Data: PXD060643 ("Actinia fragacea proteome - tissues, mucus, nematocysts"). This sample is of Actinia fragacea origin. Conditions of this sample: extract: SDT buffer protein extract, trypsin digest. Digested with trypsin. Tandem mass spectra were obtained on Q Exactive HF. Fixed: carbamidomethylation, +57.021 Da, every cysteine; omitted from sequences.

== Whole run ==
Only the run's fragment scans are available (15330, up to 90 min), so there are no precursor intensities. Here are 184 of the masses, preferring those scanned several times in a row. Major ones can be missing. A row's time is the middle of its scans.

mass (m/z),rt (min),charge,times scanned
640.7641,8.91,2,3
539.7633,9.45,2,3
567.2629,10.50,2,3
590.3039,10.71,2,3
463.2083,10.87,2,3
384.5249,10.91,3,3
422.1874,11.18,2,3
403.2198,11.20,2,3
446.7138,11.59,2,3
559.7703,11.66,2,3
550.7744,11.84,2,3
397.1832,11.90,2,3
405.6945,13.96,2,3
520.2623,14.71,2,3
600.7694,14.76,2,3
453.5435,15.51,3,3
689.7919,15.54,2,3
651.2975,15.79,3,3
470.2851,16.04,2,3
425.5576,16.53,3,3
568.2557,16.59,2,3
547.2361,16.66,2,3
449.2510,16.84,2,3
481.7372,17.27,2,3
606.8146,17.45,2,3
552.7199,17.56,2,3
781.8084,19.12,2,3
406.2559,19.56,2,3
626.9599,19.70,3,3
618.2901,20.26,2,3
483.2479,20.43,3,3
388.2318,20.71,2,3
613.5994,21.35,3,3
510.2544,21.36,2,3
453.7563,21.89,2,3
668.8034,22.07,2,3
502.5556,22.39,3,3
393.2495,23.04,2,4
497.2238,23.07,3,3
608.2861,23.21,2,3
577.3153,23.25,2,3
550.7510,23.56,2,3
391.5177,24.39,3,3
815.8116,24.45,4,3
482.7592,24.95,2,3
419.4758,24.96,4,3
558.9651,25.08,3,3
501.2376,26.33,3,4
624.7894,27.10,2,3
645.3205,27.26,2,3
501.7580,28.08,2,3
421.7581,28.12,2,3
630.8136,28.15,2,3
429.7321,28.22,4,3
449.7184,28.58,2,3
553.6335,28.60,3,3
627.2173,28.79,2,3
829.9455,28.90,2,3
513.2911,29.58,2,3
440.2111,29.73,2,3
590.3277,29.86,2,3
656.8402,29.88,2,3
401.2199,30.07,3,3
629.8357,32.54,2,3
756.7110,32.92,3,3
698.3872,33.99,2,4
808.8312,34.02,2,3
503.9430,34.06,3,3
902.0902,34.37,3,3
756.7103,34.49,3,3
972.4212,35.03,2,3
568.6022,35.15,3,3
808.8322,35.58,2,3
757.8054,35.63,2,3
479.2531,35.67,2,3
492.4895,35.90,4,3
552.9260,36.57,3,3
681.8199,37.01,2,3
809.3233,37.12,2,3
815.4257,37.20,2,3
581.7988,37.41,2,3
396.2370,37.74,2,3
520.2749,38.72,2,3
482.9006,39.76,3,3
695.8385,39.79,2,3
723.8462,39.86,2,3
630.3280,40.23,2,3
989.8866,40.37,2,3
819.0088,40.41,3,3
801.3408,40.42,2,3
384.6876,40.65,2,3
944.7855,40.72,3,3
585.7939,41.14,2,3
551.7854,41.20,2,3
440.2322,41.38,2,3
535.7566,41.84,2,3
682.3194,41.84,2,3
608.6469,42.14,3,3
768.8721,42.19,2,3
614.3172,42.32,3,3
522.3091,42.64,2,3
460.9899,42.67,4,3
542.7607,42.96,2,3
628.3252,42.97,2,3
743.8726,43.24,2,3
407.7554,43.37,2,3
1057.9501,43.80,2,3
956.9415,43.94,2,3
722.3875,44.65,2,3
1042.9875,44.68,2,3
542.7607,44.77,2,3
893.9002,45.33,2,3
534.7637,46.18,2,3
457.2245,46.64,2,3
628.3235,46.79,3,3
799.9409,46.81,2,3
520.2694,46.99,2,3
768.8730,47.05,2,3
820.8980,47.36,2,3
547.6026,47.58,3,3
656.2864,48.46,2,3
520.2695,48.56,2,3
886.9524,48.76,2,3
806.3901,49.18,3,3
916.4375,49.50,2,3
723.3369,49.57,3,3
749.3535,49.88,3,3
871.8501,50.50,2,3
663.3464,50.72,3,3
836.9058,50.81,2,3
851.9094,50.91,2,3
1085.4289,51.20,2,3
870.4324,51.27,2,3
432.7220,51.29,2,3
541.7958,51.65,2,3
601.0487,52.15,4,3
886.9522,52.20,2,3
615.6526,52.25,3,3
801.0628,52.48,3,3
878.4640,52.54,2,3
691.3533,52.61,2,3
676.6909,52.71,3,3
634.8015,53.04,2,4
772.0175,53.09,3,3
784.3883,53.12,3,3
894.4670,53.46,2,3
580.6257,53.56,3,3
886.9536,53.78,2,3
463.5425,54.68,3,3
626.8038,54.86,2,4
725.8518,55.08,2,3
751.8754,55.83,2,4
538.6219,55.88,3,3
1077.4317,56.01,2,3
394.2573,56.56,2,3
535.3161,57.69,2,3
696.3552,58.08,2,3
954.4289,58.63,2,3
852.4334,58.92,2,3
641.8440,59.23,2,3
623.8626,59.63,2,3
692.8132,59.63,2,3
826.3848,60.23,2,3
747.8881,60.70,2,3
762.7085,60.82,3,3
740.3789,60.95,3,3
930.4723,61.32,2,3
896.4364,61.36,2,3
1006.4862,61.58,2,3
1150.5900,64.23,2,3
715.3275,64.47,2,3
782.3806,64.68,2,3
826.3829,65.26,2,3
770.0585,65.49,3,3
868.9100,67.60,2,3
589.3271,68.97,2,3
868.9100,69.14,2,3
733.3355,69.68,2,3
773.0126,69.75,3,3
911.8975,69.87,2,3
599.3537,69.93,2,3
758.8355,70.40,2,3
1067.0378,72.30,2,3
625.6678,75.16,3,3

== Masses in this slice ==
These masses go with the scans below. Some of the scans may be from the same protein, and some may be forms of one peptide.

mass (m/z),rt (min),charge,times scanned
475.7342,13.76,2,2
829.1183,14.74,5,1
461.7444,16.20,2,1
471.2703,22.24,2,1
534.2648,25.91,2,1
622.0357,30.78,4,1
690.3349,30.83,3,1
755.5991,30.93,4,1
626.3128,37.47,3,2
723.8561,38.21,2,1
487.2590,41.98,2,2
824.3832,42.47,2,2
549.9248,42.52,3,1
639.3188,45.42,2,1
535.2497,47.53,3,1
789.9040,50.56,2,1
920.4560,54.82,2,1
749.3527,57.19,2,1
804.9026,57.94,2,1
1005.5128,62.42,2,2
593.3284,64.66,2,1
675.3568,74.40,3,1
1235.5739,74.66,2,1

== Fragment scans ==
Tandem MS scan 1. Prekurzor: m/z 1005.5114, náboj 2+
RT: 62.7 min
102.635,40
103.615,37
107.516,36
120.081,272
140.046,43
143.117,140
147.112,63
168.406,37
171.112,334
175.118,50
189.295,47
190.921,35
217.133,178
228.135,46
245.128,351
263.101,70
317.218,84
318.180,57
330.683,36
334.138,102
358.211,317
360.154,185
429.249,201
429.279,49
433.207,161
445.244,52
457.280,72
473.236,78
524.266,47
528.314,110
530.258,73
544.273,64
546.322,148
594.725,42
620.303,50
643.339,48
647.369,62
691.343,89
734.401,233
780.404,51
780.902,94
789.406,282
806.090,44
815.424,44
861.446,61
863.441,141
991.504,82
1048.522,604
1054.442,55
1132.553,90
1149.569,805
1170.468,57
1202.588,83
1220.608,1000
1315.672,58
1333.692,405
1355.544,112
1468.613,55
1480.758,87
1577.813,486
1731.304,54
Labelled peaks:
y1 147.112
y3 317.218
y5 546.322
y6 647.369
y7 734.401
y8 863.441
y9 991.504
y10 1048.522
y11 1149.569
y12 1220.608
y13 1333.692
y14 1480.758
y15 1577.813
y15 2+ 789.406
b2 171.112
b3 318.180
b4 433.207
b5 530.258
b8 861.446
y5-H2O 528.314
y11-NH3 1132.553
y12-H2O 1202.588
y13-H2O 1315.672
y15-H2O 2+ 780.404
y15-NH3 2+ 780.902
a2 143.117
int. PF-CO 217.133
int. PF 245.128
int. FD 263.101
int. AFD 334.138
int. PFL 358.211
int. FDP 360.154
int. PFLA 429.249
int. DPFL 473.236
imm. F 120.081
Suggested sequence: VAFDPFLATGQESTTQGLK
ID confidence: 0.99

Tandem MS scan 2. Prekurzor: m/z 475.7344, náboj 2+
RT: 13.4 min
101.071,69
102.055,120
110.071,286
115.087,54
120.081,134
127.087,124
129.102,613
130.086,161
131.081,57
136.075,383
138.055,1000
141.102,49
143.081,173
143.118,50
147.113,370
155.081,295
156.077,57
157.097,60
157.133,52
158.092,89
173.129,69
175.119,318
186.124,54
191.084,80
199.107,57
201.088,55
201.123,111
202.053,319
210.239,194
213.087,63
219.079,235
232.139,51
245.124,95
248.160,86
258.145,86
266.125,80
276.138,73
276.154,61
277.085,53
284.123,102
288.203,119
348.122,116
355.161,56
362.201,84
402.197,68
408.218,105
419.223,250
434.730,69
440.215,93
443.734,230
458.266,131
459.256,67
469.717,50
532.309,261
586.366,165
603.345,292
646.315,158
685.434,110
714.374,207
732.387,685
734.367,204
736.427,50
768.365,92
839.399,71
Labelled peaks:
y1 147.113
y2 248.160
y3 362.201
y4 419.223
y5 532.309
y6 603.345
y7 732.387
y8 2+ 440.215
b2 219.079
b3 348.122
y1-H2O 129.102
y1-NH3 130.086
y4-NH3 402.197
y5-NH3 2+ 258.145
y7-H2O 714.374
y8-CH4SO 2+ 408.218
b2-CH4SO 155.081
b3-CH4SO 284.123
b4-CH4SO 355.161
a2 191.084
p-CH4SO 2+ 443.734
imm. E 102.055
Suggested sequence: AM[Oxidation]EALGNTK
ID confidence: 0.99

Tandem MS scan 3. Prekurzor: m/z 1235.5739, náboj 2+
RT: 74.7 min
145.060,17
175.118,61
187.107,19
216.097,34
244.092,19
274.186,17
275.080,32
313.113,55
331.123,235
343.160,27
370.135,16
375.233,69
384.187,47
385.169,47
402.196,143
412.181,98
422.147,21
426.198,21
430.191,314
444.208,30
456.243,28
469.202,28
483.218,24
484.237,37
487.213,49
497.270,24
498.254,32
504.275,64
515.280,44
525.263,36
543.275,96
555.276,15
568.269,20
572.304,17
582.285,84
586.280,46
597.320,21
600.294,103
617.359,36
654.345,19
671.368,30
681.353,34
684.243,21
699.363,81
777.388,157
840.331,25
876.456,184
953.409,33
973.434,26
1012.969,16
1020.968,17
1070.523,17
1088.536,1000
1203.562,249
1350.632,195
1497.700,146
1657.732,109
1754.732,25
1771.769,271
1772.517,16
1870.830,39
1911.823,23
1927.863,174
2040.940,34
Labelled peaks:
y1 175.118
y2 274.186
y3 375.233
y4 504.275
y5 617.359
y6 777.388
y7 876.456
y9 1088.536
y10 1203.562
y11 1350.632
y12 1497.700
y13 1657.732
y14 1771.769
y15 1870.830
y16 1927.863
y17 2040.940
y17 2+ 1020.968
b2 145.060
b3 216.097
b4 331.123
b5 430.191
b6 543.275
b7 600.294
b8 699.363
b10 973.434
y14-NH3 1754.732
b4-H2O 313.113
b5-H2O 412.181
b6-H2O 525.263
b7-H2O 582.285
b8-H2O 681.353
a5 402.196
a6 515.280
a7 572.304
a8 671.368
int. GAD 244.092
int. NC 275.080
int. GADV 343.160
int. NCF 422.147
Suggested sequence: SGADVIGVNCFFDPDVCIETVR
ID confidence: 0.99

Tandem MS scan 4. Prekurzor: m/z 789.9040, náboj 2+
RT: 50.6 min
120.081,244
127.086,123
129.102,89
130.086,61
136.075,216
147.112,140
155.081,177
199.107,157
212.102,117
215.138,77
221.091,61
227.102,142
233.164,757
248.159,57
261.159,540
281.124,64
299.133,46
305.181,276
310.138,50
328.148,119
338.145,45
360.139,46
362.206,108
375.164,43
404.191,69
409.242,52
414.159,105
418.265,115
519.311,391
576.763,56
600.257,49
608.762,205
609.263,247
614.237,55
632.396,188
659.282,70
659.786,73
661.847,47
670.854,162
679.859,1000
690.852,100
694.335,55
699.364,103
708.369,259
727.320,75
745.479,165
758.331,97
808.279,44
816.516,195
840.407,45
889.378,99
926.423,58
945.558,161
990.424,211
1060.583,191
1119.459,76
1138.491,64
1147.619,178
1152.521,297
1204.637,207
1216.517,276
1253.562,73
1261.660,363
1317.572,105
Labelled peaks:
y1 147.112
y2 248.159
y3 305.181
y4 418.265
y5 519.311
y6 632.396
y7 745.479
y8 816.516
y9 945.558
y10 1060.583
y11 1147.619
y12 1204.637
y13 1261.660
y14 2+ 679.859
y15 2+ 708.369
b2 221.091
b4 375.164
y1-H2O 129.102
y1-NH3 130.086
y14-H2O 2+ 670.854
y15-H2O 2+ 699.364
int. GP-CO 127.086
int. GP 155.081
int. GPG 212.102
int. IT 215.138
int. PGGS 299.133
int. PGGSD 414.159
imm. Y 136.075
Suggested sequence: YGPGGSDEALITLGTK
ID confidence: 0.99
Likely co-fragmented peptide: FITPETMSM[Oxidation]DYVK (2+), giving b2 261.159, b3 362.206, y3 409.242, y6 758.331, y7 889.378, y8 990.424, y9 1119.459, y10 1216.517, y11 1317.572

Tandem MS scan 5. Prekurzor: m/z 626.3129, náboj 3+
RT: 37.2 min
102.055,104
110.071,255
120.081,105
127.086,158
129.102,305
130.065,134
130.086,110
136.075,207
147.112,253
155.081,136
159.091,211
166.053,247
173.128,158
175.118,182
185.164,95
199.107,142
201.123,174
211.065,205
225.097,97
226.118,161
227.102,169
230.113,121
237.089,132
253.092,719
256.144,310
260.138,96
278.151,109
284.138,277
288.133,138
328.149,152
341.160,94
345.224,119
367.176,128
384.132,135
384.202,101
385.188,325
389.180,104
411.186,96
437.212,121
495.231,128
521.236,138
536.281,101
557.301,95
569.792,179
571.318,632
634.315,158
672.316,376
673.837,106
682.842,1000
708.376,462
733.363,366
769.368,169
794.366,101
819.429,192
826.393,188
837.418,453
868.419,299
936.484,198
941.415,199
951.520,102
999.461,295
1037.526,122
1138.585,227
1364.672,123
Labelled peaks:
y1 175.118
y3 345.224
y5 571.318
y6 708.376
y7 837.418
y8 936.484
y9 1037.526
y10 1138.585
y10 2+ 569.792
y11 2+ 634.315
y12 1364.672
y12 2+ 682.842
y13 2+ 733.363
b3 226.118
y12-H2O 2+ 673.837
b5-H2O 495.231
int. TPE 328.149
int. GPW 341.160
int. PWT-H2O 367.176
int. PWT 385.188
imm. E 102.055
imm. H 110.071
imm. W 159.091
Suggested sequence: AGPWTPETTVEHPEAVR
ID confidence: 0.99

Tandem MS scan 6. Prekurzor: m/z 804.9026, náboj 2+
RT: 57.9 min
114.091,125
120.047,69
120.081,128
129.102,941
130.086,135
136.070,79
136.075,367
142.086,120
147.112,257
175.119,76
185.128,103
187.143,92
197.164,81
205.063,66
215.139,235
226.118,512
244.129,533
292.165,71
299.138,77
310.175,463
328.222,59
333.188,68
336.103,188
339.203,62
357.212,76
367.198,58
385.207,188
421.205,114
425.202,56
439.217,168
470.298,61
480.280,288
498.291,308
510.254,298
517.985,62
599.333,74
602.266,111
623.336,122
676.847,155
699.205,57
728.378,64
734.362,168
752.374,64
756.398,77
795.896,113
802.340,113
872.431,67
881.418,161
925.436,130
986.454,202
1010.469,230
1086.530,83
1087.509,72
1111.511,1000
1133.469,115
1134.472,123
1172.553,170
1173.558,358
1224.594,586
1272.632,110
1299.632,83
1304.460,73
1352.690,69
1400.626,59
Labelled peaks:
y1 147.112
y2 310.175
y3 439.217
y4 510.254
y5 623.336
y6 752.374
y7 881.418
y8 1010.469
y9 1111.511
y10 1224.594
y11 1352.690
y11 2+ 676.847
y12 2+ 734.362
b1 142.086
b3 385.207
b4 498.291
b5 599.333
b6 728.378
b11 1299.632
y1-H2O 129.102
y1-NH3 130.086
y2-H2O 292.165
y3-H2O 421.205
b3-H2O 367.198
b4-H2O 480.280
a1 114.091
a3 357.212
a4 470.298
p-H2O 2+ 795.896
int. IA 185.128
int. LT-CO 187.143
int. LT 215.139
int. DK 244.129
imm. Y 136.075
Suggested sequence: [Acetyl]-VDKLTEEEIAEYK
ID confidence: 0.99

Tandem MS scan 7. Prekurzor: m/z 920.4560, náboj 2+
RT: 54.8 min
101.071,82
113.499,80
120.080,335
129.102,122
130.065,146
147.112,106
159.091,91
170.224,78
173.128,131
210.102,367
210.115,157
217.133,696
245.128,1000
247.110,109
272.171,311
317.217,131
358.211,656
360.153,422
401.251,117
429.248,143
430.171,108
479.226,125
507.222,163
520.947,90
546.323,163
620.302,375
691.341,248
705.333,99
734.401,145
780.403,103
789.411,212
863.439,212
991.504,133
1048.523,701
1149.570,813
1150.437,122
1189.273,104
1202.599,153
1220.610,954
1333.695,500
Relative to scan 1, the neutral mass is about 170.11 Da lighter. The peaks in common include that scan's y7, y8, y9, y10, y11, y12, y13 and y15 2+. Shifted by that mass: that scan's b5 to 360.153 (b3 here), b8 to 691.341 (b6 here).
Labelled peaks:
y1 147.112
y3 317.217
y5 546.323
y7 734.401
y8 863.439
y9 991.504
y10 1048.523
y11 1149.570
y12 1220.610
y13 1333.695
y15 2+ 789.411
b3 360.153
b4 507.222
b5 620.302
b6 691.341
y1-H2O 129.102
y12-H2O 1202.599
y15-H2O 2+ 780.403
a4 479.226
int. PF-CO 217.133
int. PF 245.128
int. PFL 358.211
int. PFLA 429.248
imm. Q 101.071
imm. F 120.080
Suggested sequence: FDPFLATGQESTTQGLK
ID confidence: 0.99

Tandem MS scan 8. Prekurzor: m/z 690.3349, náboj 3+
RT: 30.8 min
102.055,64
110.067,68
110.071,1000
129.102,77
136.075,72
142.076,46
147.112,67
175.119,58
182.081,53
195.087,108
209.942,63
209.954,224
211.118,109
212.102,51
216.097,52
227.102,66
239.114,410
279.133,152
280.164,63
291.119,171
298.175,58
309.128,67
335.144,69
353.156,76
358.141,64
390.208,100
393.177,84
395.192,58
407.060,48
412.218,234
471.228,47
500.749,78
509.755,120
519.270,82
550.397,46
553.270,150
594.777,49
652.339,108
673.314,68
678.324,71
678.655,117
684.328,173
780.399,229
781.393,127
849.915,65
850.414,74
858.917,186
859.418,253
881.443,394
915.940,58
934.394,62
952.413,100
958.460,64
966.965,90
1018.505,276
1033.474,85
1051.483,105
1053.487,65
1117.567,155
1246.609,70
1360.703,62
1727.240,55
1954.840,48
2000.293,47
Labelled peaks:
y1 175.119
y4 390.208
y5 553.270
y6 652.339
y7 780.399
y8 881.443
y9 1018.505
y9 2+ 509.755
y10 1117.567
y11 1246.609
y15 2+ 858.917
y16 2+ 915.940
b2 239.114
b3 353.156
b8 952.413
b9 1051.483
b10 2+ 594.777
y9-H2O 2+ 500.749
y15-H2O 2+ 849.915
y15-NH3 2+ 850.414
b3-H2O 335.144
b9-H2O 1033.474
a2 211.118
p-H2O 3+ 684.328
int. NP 212.102
int. TN 216.097
int. PE 227.102
int. PEM 358.141
int. PEML 471.228
imm. E 102.055
imm. H 110.071
imm. Y 136.075
y15 2+ iso1 859.418
Suggested sequence: HTNPEMLEVHTQVYGTGR
ID confidence: 0.99

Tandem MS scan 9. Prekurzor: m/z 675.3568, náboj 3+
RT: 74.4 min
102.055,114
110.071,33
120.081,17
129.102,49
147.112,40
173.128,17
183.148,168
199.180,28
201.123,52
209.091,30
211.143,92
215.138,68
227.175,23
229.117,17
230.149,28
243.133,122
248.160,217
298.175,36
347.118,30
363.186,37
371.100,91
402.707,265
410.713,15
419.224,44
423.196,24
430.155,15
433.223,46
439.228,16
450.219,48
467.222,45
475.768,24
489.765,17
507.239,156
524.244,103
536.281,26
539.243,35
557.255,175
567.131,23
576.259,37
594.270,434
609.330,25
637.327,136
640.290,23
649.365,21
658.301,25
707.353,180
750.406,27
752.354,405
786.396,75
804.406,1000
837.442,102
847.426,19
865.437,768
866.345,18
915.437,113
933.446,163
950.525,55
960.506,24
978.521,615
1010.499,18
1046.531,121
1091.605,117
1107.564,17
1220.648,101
Labelled peaks: no assignments
Suggested sequence: unidentified

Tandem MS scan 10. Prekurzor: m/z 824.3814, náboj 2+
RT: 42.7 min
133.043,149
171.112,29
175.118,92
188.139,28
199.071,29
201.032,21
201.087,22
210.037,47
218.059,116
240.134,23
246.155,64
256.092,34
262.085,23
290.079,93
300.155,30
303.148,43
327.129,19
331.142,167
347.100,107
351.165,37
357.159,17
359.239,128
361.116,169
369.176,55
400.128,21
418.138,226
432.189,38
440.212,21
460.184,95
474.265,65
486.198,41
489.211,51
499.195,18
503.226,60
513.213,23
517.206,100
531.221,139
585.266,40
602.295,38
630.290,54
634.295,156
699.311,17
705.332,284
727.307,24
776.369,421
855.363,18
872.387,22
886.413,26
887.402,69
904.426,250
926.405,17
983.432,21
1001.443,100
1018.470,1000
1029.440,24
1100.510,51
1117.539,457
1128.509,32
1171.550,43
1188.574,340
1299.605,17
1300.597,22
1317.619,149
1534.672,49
Labelled peaks:
y1 175.118
y2 246.155
y3 359.239
y4 474.265
y5 634.295
y6 705.332
y7 776.369
y8 904.426
y9 1018.470
y10 1117.539
y11 1188.574
y12 1317.619
y14 1534.672
b2 171.112
b3 331.142
b4 460.184
b5 531.221
b6 630.290
b8 872.387
y8-H2O 886.413
y8-NH3 887.402
y9-NH3 1001.443
y10-NH3 1100.510
y11-NH3 1171.550
y12-H2O 1299.605
y12-NH3 1300.597
b5-H2O 513.213
b7-NH3 727.307
b8-NH3 855.363
b9-NH3 926.405
a3 303.148
a4 432.189
a5 503.226
a6 602.295
int. EA 201.087
int. GC 218.059
int. CE-CO 262.085
int. CE 290.079
int. EAV 300.155
int. GCE 347.100
int. CEA 361.116
int. GCEA 418.138
imm. C(cam) 133.043
Suggested sequence: IGCEAVNQAACDLAR
ID confidence: 0.99

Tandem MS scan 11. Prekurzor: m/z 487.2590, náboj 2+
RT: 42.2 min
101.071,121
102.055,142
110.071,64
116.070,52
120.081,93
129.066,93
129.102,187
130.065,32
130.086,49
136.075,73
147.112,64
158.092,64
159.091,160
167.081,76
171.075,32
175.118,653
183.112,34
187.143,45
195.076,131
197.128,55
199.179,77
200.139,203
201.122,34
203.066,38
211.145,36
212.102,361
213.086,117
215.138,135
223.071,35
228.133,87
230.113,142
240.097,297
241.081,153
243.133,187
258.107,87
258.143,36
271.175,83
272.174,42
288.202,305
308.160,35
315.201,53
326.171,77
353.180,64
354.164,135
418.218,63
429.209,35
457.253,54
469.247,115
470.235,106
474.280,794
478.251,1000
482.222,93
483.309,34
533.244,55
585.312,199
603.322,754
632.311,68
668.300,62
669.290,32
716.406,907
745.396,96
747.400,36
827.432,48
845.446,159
Labelled peaks: no assignments
Suggested sequence: unknown

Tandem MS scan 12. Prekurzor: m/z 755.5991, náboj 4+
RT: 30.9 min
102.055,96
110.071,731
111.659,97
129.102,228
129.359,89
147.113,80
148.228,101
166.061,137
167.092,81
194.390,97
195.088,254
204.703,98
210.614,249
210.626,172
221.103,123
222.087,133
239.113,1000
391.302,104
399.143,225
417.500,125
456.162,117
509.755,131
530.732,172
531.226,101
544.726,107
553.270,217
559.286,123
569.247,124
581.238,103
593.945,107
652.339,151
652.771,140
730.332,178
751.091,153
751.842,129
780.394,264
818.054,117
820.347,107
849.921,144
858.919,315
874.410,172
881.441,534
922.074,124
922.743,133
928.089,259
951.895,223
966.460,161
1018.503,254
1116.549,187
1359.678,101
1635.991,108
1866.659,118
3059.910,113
Against scan 8, the neutral mass is about 950.38 Da heavier. Recurring here: that scan's y5, y6, y7, y8, y9, y9 2+ and y15 2+.
Labelled peaks:
y5 553.270
y6 652.339
y7 780.394
y8 881.441
y9 1018.503
y9 2+ 509.755
y10 2+ 559.286
y12 1359.678
y15 2+ 858.919
y17 2+ 966.460
y23 3+ 874.410
y25 4+ 730.332
b2 239.113
b3 399.143
b4 456.162
b5 569.247
b7 820.347
b9 2+ 544.726
b16 2+ 951.895
y15-H2O 2+ 849.921
b2-H2O 221.103
p-H2O 4+ 751.091
imm. E 102.055
imm. H 110.071
Suggested sequence: THCGIHNMHTNPEMLEVHTQVYGTGR
ID confidence: 0.99

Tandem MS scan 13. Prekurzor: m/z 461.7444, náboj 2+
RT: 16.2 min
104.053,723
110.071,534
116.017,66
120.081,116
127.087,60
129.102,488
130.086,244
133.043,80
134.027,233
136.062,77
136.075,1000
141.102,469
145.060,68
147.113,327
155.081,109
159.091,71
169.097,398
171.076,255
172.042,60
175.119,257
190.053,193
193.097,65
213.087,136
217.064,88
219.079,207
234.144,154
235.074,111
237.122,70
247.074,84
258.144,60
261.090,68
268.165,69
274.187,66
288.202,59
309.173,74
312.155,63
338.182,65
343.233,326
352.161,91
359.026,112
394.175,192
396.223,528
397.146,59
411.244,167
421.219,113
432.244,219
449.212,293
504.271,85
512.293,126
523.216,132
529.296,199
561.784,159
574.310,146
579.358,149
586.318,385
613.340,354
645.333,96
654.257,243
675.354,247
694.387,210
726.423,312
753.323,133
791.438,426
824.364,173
Labelled peaks:
y1 147.113
y3 343.233
y5 579.358
y6 694.387
y7 791.438
y7 2+ 396.223
y1-H2O 129.102
y1-NH3 130.086
int. PDV 312.155
int. DVH 352.161
int. PDVH 449.212
int. PDVHPV 645.333
imm. M 104.053
imm. H 110.071
Suggested sequence: MPDVHPVK
ID confidence: 0.99

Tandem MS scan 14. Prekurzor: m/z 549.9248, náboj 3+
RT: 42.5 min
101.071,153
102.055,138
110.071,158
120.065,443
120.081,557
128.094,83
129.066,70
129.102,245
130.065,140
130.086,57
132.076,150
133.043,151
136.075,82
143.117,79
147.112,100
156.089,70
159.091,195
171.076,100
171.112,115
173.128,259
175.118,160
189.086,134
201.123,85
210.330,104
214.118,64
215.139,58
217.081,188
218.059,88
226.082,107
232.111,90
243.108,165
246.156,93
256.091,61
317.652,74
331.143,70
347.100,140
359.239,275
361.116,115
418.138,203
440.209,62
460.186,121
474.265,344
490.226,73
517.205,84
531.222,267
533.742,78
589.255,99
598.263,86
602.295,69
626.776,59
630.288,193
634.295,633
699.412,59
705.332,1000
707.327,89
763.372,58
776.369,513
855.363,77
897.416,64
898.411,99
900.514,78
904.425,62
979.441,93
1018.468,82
The same neutral mass as scan 10, in a different charge state and at about the same time. Recurring here: scan 10's y2, y3, y4, y5, y6, y7, y8 and y9.
Labelled peaks:
y1 175.118
y2 246.156
y3 359.239
y4 474.265
y5 634.295
y5 2+ 317.652
y6 705.332
y7 776.369
y8 904.425
y9 1018.468
b2 171.112
b3 331.143
b4 460.186
b5 531.222
b6 630.288
b8-NH3 855.363
a2 143.117
a6 602.295
int. VN 214.118
int. GC 218.059
int. NQ 243.108
int. GCE 347.100
int. CEA 361.116
int. GCEA 418.138
imm. Q 101.071
imm. E 102.055
imm. C(cam) 133.043
Suggested sequence: IGCEAVNQAACDLAR
ID confidence: 0.99

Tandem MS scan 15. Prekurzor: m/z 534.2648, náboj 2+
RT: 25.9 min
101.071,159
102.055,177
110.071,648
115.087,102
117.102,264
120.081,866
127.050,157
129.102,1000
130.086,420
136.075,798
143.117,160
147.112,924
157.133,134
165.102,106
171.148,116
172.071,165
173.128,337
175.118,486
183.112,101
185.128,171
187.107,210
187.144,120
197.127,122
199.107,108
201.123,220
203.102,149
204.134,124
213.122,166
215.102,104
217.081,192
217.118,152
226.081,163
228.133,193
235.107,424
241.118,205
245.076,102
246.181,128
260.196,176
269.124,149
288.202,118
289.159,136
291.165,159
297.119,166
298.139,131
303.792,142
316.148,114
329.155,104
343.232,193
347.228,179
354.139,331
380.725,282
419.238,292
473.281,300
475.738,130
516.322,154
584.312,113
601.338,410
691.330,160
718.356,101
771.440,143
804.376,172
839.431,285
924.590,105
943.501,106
Labelled peaks: no assignments
Suggested sequence: unidentified

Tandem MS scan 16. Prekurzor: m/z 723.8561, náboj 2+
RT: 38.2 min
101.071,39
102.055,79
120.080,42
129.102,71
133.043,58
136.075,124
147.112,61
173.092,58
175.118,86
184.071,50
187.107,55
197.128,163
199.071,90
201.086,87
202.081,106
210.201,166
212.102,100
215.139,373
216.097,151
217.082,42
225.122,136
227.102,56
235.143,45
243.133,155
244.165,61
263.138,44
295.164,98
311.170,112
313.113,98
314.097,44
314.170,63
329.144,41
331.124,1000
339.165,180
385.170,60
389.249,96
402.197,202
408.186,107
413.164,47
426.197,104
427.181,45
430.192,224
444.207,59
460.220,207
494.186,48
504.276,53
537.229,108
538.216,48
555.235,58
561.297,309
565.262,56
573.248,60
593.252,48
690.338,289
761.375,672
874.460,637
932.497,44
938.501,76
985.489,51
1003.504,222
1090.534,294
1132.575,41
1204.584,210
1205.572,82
Labelled peaks:
y1 175.118
y3 389.249
y4 504.276
y5 561.297
y6 690.338
y7 761.375
y8 874.460
y9 1003.504
y10 1090.534
y11 1204.584
b2 243.133
b4 444.207
b5 573.248
y9-H2O 985.489
b2-H2O 225.122
b3-H2O 339.165
b4-H2O 426.197
b4-NH3 427.181
b5-H2O 555.235
a1 102.055
a2 215.139
int. AE-CO 173.092
int. NS-H2O 184.071
int. SE-H2O 199.071
int. AE 201.086
int. NS 202.081
int. SE 217.082
int. NSE-H2O 313.113
int. ELA 314.170
int. NSE 331.124
Suggested sequence: ELNSELAEGDITR
ID confidence: 0.99

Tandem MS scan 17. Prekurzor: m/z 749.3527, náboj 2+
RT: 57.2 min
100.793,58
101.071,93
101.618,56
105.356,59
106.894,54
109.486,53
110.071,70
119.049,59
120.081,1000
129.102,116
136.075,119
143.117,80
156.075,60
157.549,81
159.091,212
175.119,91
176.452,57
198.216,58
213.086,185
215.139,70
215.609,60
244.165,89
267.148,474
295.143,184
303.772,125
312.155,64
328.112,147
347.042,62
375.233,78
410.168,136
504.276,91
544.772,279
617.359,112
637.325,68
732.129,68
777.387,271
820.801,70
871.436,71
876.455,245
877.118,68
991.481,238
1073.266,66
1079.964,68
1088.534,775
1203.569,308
Relative to scan 3, the neutral mass is about 972.44 Da lighter. The peaks in common include that scan's y1, y3, y4, y5, y6, y7, y9 and y10.
Labelled peaks:
y1 175.119
y3 375.233
y4 504.276
y5 617.359
y6 777.387
y7 876.455
y8 991.481
y9 1088.534
y9 2+ 544.772
y10 1203.569
b2 295.143
b3 410.168
a2 267.148
int. DP 213.086
int. PDV 312.155
int. DPD 328.112
imm. F 120.081
Suggested sequence: FFDPDVCIETVR
ID confidence: 0.99

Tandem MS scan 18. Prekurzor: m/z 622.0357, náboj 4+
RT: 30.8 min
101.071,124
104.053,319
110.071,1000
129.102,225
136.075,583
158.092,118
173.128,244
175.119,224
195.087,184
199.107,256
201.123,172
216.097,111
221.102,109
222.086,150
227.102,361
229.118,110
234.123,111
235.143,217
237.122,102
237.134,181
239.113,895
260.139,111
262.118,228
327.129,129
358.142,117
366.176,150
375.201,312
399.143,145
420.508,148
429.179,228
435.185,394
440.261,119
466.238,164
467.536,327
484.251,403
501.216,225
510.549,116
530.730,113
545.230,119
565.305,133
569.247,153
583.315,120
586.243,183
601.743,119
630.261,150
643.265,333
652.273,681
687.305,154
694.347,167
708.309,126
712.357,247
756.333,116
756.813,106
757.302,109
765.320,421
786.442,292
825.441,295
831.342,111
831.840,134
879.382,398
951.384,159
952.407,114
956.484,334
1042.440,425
Against scan 12, this peptide measures about 534.25 Da lighter. The peaks in common include scan 12's b2, b3 and b5. Moved by the same mass: that scan's y9 to 484.251 (y4 here), y12 to 825.441 (y7 here).
Labelled peaks:
y4 484.251
y5 583.315
y6 712.357
y7 825.441
y8 956.484
b2 239.113
b3 399.143
b5 569.247
b8 951.384
b11 2+ 652.273
b11 3+ 435.185
b12 3+ 467.536
b13 2+ 765.320
b13 3+ 510.549
y2-NH3 229.118
y4-H2O 466.238
y5-H2O 565.305
y6-H2O 694.347
b2-H2O 221.102
b10-H2O 2+ 586.243
b11-H2O 2+ 643.265
b13-NH3 2+ 756.813
int. PE-CO 199.107
int. TN 216.097
int. PE 227.102
int. VH 237.134
int. PEM 358.142
int. EVH 366.176
imm. Q 101.071
imm. M 104.053
imm. H 110.071
Suggested sequence: THCGIHNMHTNPEMLEVHTQV
ID confidence: 0.99

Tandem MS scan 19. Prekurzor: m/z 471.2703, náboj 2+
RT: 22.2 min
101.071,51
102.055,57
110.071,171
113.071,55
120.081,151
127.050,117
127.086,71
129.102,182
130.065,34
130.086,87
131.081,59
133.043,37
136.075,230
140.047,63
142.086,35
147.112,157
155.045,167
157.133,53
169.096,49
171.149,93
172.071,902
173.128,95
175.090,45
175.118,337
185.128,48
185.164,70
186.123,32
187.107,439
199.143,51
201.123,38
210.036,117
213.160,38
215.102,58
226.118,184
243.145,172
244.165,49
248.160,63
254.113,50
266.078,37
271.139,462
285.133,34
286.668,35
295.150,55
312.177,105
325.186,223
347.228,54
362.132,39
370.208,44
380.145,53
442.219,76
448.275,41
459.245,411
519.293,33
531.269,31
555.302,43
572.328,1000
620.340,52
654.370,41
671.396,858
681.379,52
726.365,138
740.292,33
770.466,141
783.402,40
Labelled peaks:
y1 175.118
y2 312.177
y3 459.245
y4 572.328
y4 2+ 286.668
y5 671.396
y6 770.466
b2 172.071
b3 271.139
b4 370.208
y2-NH3 295.150
y3-NH3 442.219
y4-NH3 555.302
y5-NH3 654.370
b2-NH3 155.045
b3-NH3 254.113
a3 243.145
int. VV-CO 171.149
int. VI-CO 185.164
int. VV 199.143
int. VI 213.160
int. FH 285.133
imm. H 110.071
imm. F 120.081
Suggested sequence: GNVVIFHR
ID confidence: 0.99

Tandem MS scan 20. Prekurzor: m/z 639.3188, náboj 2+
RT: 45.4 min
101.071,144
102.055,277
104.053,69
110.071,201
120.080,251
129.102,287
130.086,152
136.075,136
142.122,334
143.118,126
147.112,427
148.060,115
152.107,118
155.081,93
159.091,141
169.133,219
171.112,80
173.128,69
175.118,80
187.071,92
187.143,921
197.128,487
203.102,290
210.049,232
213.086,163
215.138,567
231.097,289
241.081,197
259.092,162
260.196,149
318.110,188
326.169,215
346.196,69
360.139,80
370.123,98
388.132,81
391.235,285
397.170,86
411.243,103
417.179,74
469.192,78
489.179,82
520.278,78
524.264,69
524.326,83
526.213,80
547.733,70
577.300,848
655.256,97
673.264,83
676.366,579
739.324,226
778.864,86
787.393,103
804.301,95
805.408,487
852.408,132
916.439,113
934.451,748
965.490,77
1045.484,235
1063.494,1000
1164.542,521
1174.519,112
Labelled peaks:
y1 147.112
y2 260.196
y3 391.235
y4 520.278
y5 577.300
y6 676.366
y7 805.408
y8 934.451
y9 1063.494
y10 1164.542
b2 215.138
y1-H2O 129.102
y1-NH3 130.086
y7-H2O 787.393
y8-H2O 916.439
y9-H2O 1045.484
b2-H2O 197.128
b3-H2O 326.169
a2 187.143
int. GE 187.071
int. TE-CO 203.102
int. TE-H2O 213.086
int. TE 231.097
int. EE-H2O 241.081
int. EE 259.092
int. GEM 318.110
int. TEE 360.139
int. EEE-H2O 370.123
int. EEE 388.132
int. VGEM 417.179
int. TEEE 489.179
imm. E 102.055
imm. M 104.053
Suggested sequence: LTEEEVGEMIK
ID confidence: 0.99

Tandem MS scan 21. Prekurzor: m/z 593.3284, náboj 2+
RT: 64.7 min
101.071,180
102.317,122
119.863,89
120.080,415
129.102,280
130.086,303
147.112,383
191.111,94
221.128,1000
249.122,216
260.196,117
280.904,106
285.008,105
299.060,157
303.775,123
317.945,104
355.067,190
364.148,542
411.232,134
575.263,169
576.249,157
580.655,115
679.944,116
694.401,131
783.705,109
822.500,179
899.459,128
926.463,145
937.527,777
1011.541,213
Labelled peaks: no assignments
Suggested sequence: unassigned

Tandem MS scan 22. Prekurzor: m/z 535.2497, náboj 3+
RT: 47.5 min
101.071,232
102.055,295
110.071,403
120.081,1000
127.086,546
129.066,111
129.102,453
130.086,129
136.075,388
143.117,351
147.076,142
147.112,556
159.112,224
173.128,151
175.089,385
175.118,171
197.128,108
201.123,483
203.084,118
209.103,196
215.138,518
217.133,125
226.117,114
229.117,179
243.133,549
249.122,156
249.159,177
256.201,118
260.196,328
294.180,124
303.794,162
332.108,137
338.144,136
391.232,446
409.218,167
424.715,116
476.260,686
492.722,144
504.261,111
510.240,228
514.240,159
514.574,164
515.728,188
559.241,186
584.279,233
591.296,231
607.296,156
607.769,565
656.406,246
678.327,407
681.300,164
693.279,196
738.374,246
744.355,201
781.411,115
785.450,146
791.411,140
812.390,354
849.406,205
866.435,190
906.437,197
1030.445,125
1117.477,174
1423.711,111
Labelled peaks:
y1 175.118
y4 476.260
y5 607.296
y6 744.355
y9 1030.445
y9 2+ 515.728
y10 1117.477
y10 2+ 559.241
y11 2+ 607.769
y12 2+ 681.300
b2 243.133
a2 215.138
imm. E 102.055
imm. H 110.071
imm. F 120.081
Suggested sequence: IEFPSGNDHMPFGR
ID confidence: 0.99

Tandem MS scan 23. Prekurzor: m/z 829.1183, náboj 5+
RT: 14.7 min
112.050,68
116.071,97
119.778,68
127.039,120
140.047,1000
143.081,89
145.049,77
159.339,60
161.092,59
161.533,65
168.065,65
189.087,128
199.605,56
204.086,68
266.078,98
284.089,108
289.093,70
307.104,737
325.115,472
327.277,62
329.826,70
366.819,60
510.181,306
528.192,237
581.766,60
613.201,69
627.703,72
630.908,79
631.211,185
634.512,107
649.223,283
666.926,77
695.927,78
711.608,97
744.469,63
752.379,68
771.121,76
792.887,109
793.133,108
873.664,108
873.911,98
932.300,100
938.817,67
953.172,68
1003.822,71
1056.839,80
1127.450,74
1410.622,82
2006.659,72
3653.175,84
Labelled peaks: no assignments
Suggested sequence: no reliable match

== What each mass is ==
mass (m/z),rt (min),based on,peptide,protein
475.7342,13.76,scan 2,AM[Oxidation]EALGNTK,Melanotransferrin-like (A0A6P8HPN3)
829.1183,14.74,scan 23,unassigned,-
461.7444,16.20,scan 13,MPDVHPVK,Peptidyl-glycine alpha-amidating monooxygenase B-like isoform X1 (A0A6P8HEP5)
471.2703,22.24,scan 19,GNVVIFHR,Peptidyl-glycine alpha-amidating monooxygenase B-like isoform X1 (A0A6P8HEP5)
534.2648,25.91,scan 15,unassigned,-
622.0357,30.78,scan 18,THCGIHNMHTNPEMLEVHTQV,Uncharacterized protein LOC116290232 (A0A6P8H9G2)
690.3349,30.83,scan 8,HTNPEMLEVHTQVYGTGR,Uncharacterized protein LOC116290232 (A0A6P8H9G2)
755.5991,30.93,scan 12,THCGIHNMHTNPEMLEVHTQVYGTGR,Uncharacterized protein LOC116290232 (A0A6P8H9G2)
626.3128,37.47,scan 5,AGPWTPETTVEHPEAVR,Betaine--homocysteine S-methyltransferase 1-like isoform X1 (A0A6P8I1E8)
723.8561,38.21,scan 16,ELNSELAEGDITR,Disco-interacting protein 2-like (A0A6P8HBB4)
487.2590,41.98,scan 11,unassigned,-
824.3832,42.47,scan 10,IGCEAVNQAACDLAR,Betaine--homocysteine S-methyltransferase 1-like isoform X1 (A0A6P8I1E8)
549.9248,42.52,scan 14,IGCEAVNQAACDLAR,Betaine--homocysteine S-methyltransferase 1-like isoform X1 (A0A6P8I1E8)
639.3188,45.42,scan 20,LTEEEVGEMIK,Calmodulin-like (A0A6P8IVY9)
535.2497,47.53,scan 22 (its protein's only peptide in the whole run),IEFPSGNDHMPFGR,Uncharacterized protein LOC116297563 (A0A6P8HZ64) (rests on one peptide)
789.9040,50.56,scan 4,YGPGGSDEALITLGTK,Peptidyl-glycine alpha-amidating monooxygenase B-like isoform X1 (A0A6P8HEP5)
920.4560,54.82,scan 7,FDPFLATGQESTTQGLK,Uncharacterized protein LOC116290232 (A0A6P8H9G2)
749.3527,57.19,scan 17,FFDPDVCIETVR,Betaine--homocysteine S-methyltransferase 1-like isoform X1 (A0A6P8I1E8)
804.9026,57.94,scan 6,[Acetyl]-VDKLTEEEIAEYK,Calmodulin-like (A0A6P8IVY9)
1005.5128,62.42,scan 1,VAFDPFLATGQESTTQGLK,Uncharacterized protein LOC116290232 (A0A6P8H9G2)
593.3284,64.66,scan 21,unassigned,-
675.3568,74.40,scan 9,unassigned,-
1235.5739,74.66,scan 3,SGADVIGVNCFFDPDVCIETVR,Betaine--homocysteine S-methyltransferase 1-like isoform X1 (A0A6P8I1E8)

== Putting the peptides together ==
- Scans 1, 7, 8, 12 and 18: 5 peptides of Uncharacterized protein LOC116290232 (LOC116290232, A0A6P8H9G2, Actinia tenebrosa). These scans cover residues 118-136 and 151-176 of its 236 residues.
- Scans 3, 5, 10, 14 and 17: 4 peptides of Betaine--homocysteine S-methyltransferase 1-like isoform X1 (LOC116297504, A0A6P8I1E8, Actinia tenebrosa). These scans cover residues 35-51, 87-101 and 201-222 of its 408 residues.
- Scans 4, 13 and 19: 3 peptides of Peptidyl-glycine alpha-amidating monooxygenase B-like isoform X1 (LOC116290559, A0A6P8HEP5, Actinia tenebrosa). These scans cover residues 55-62, 411-418 and 493-508 of its 696 residues.
- Scans 6 and 20: 2 peptides of Calmodulin-like (LOC116305663, A0A6P8IVY9, Actinia tenebrosa). These scans cover residues 2-14 and 117-127 of its 154 residues.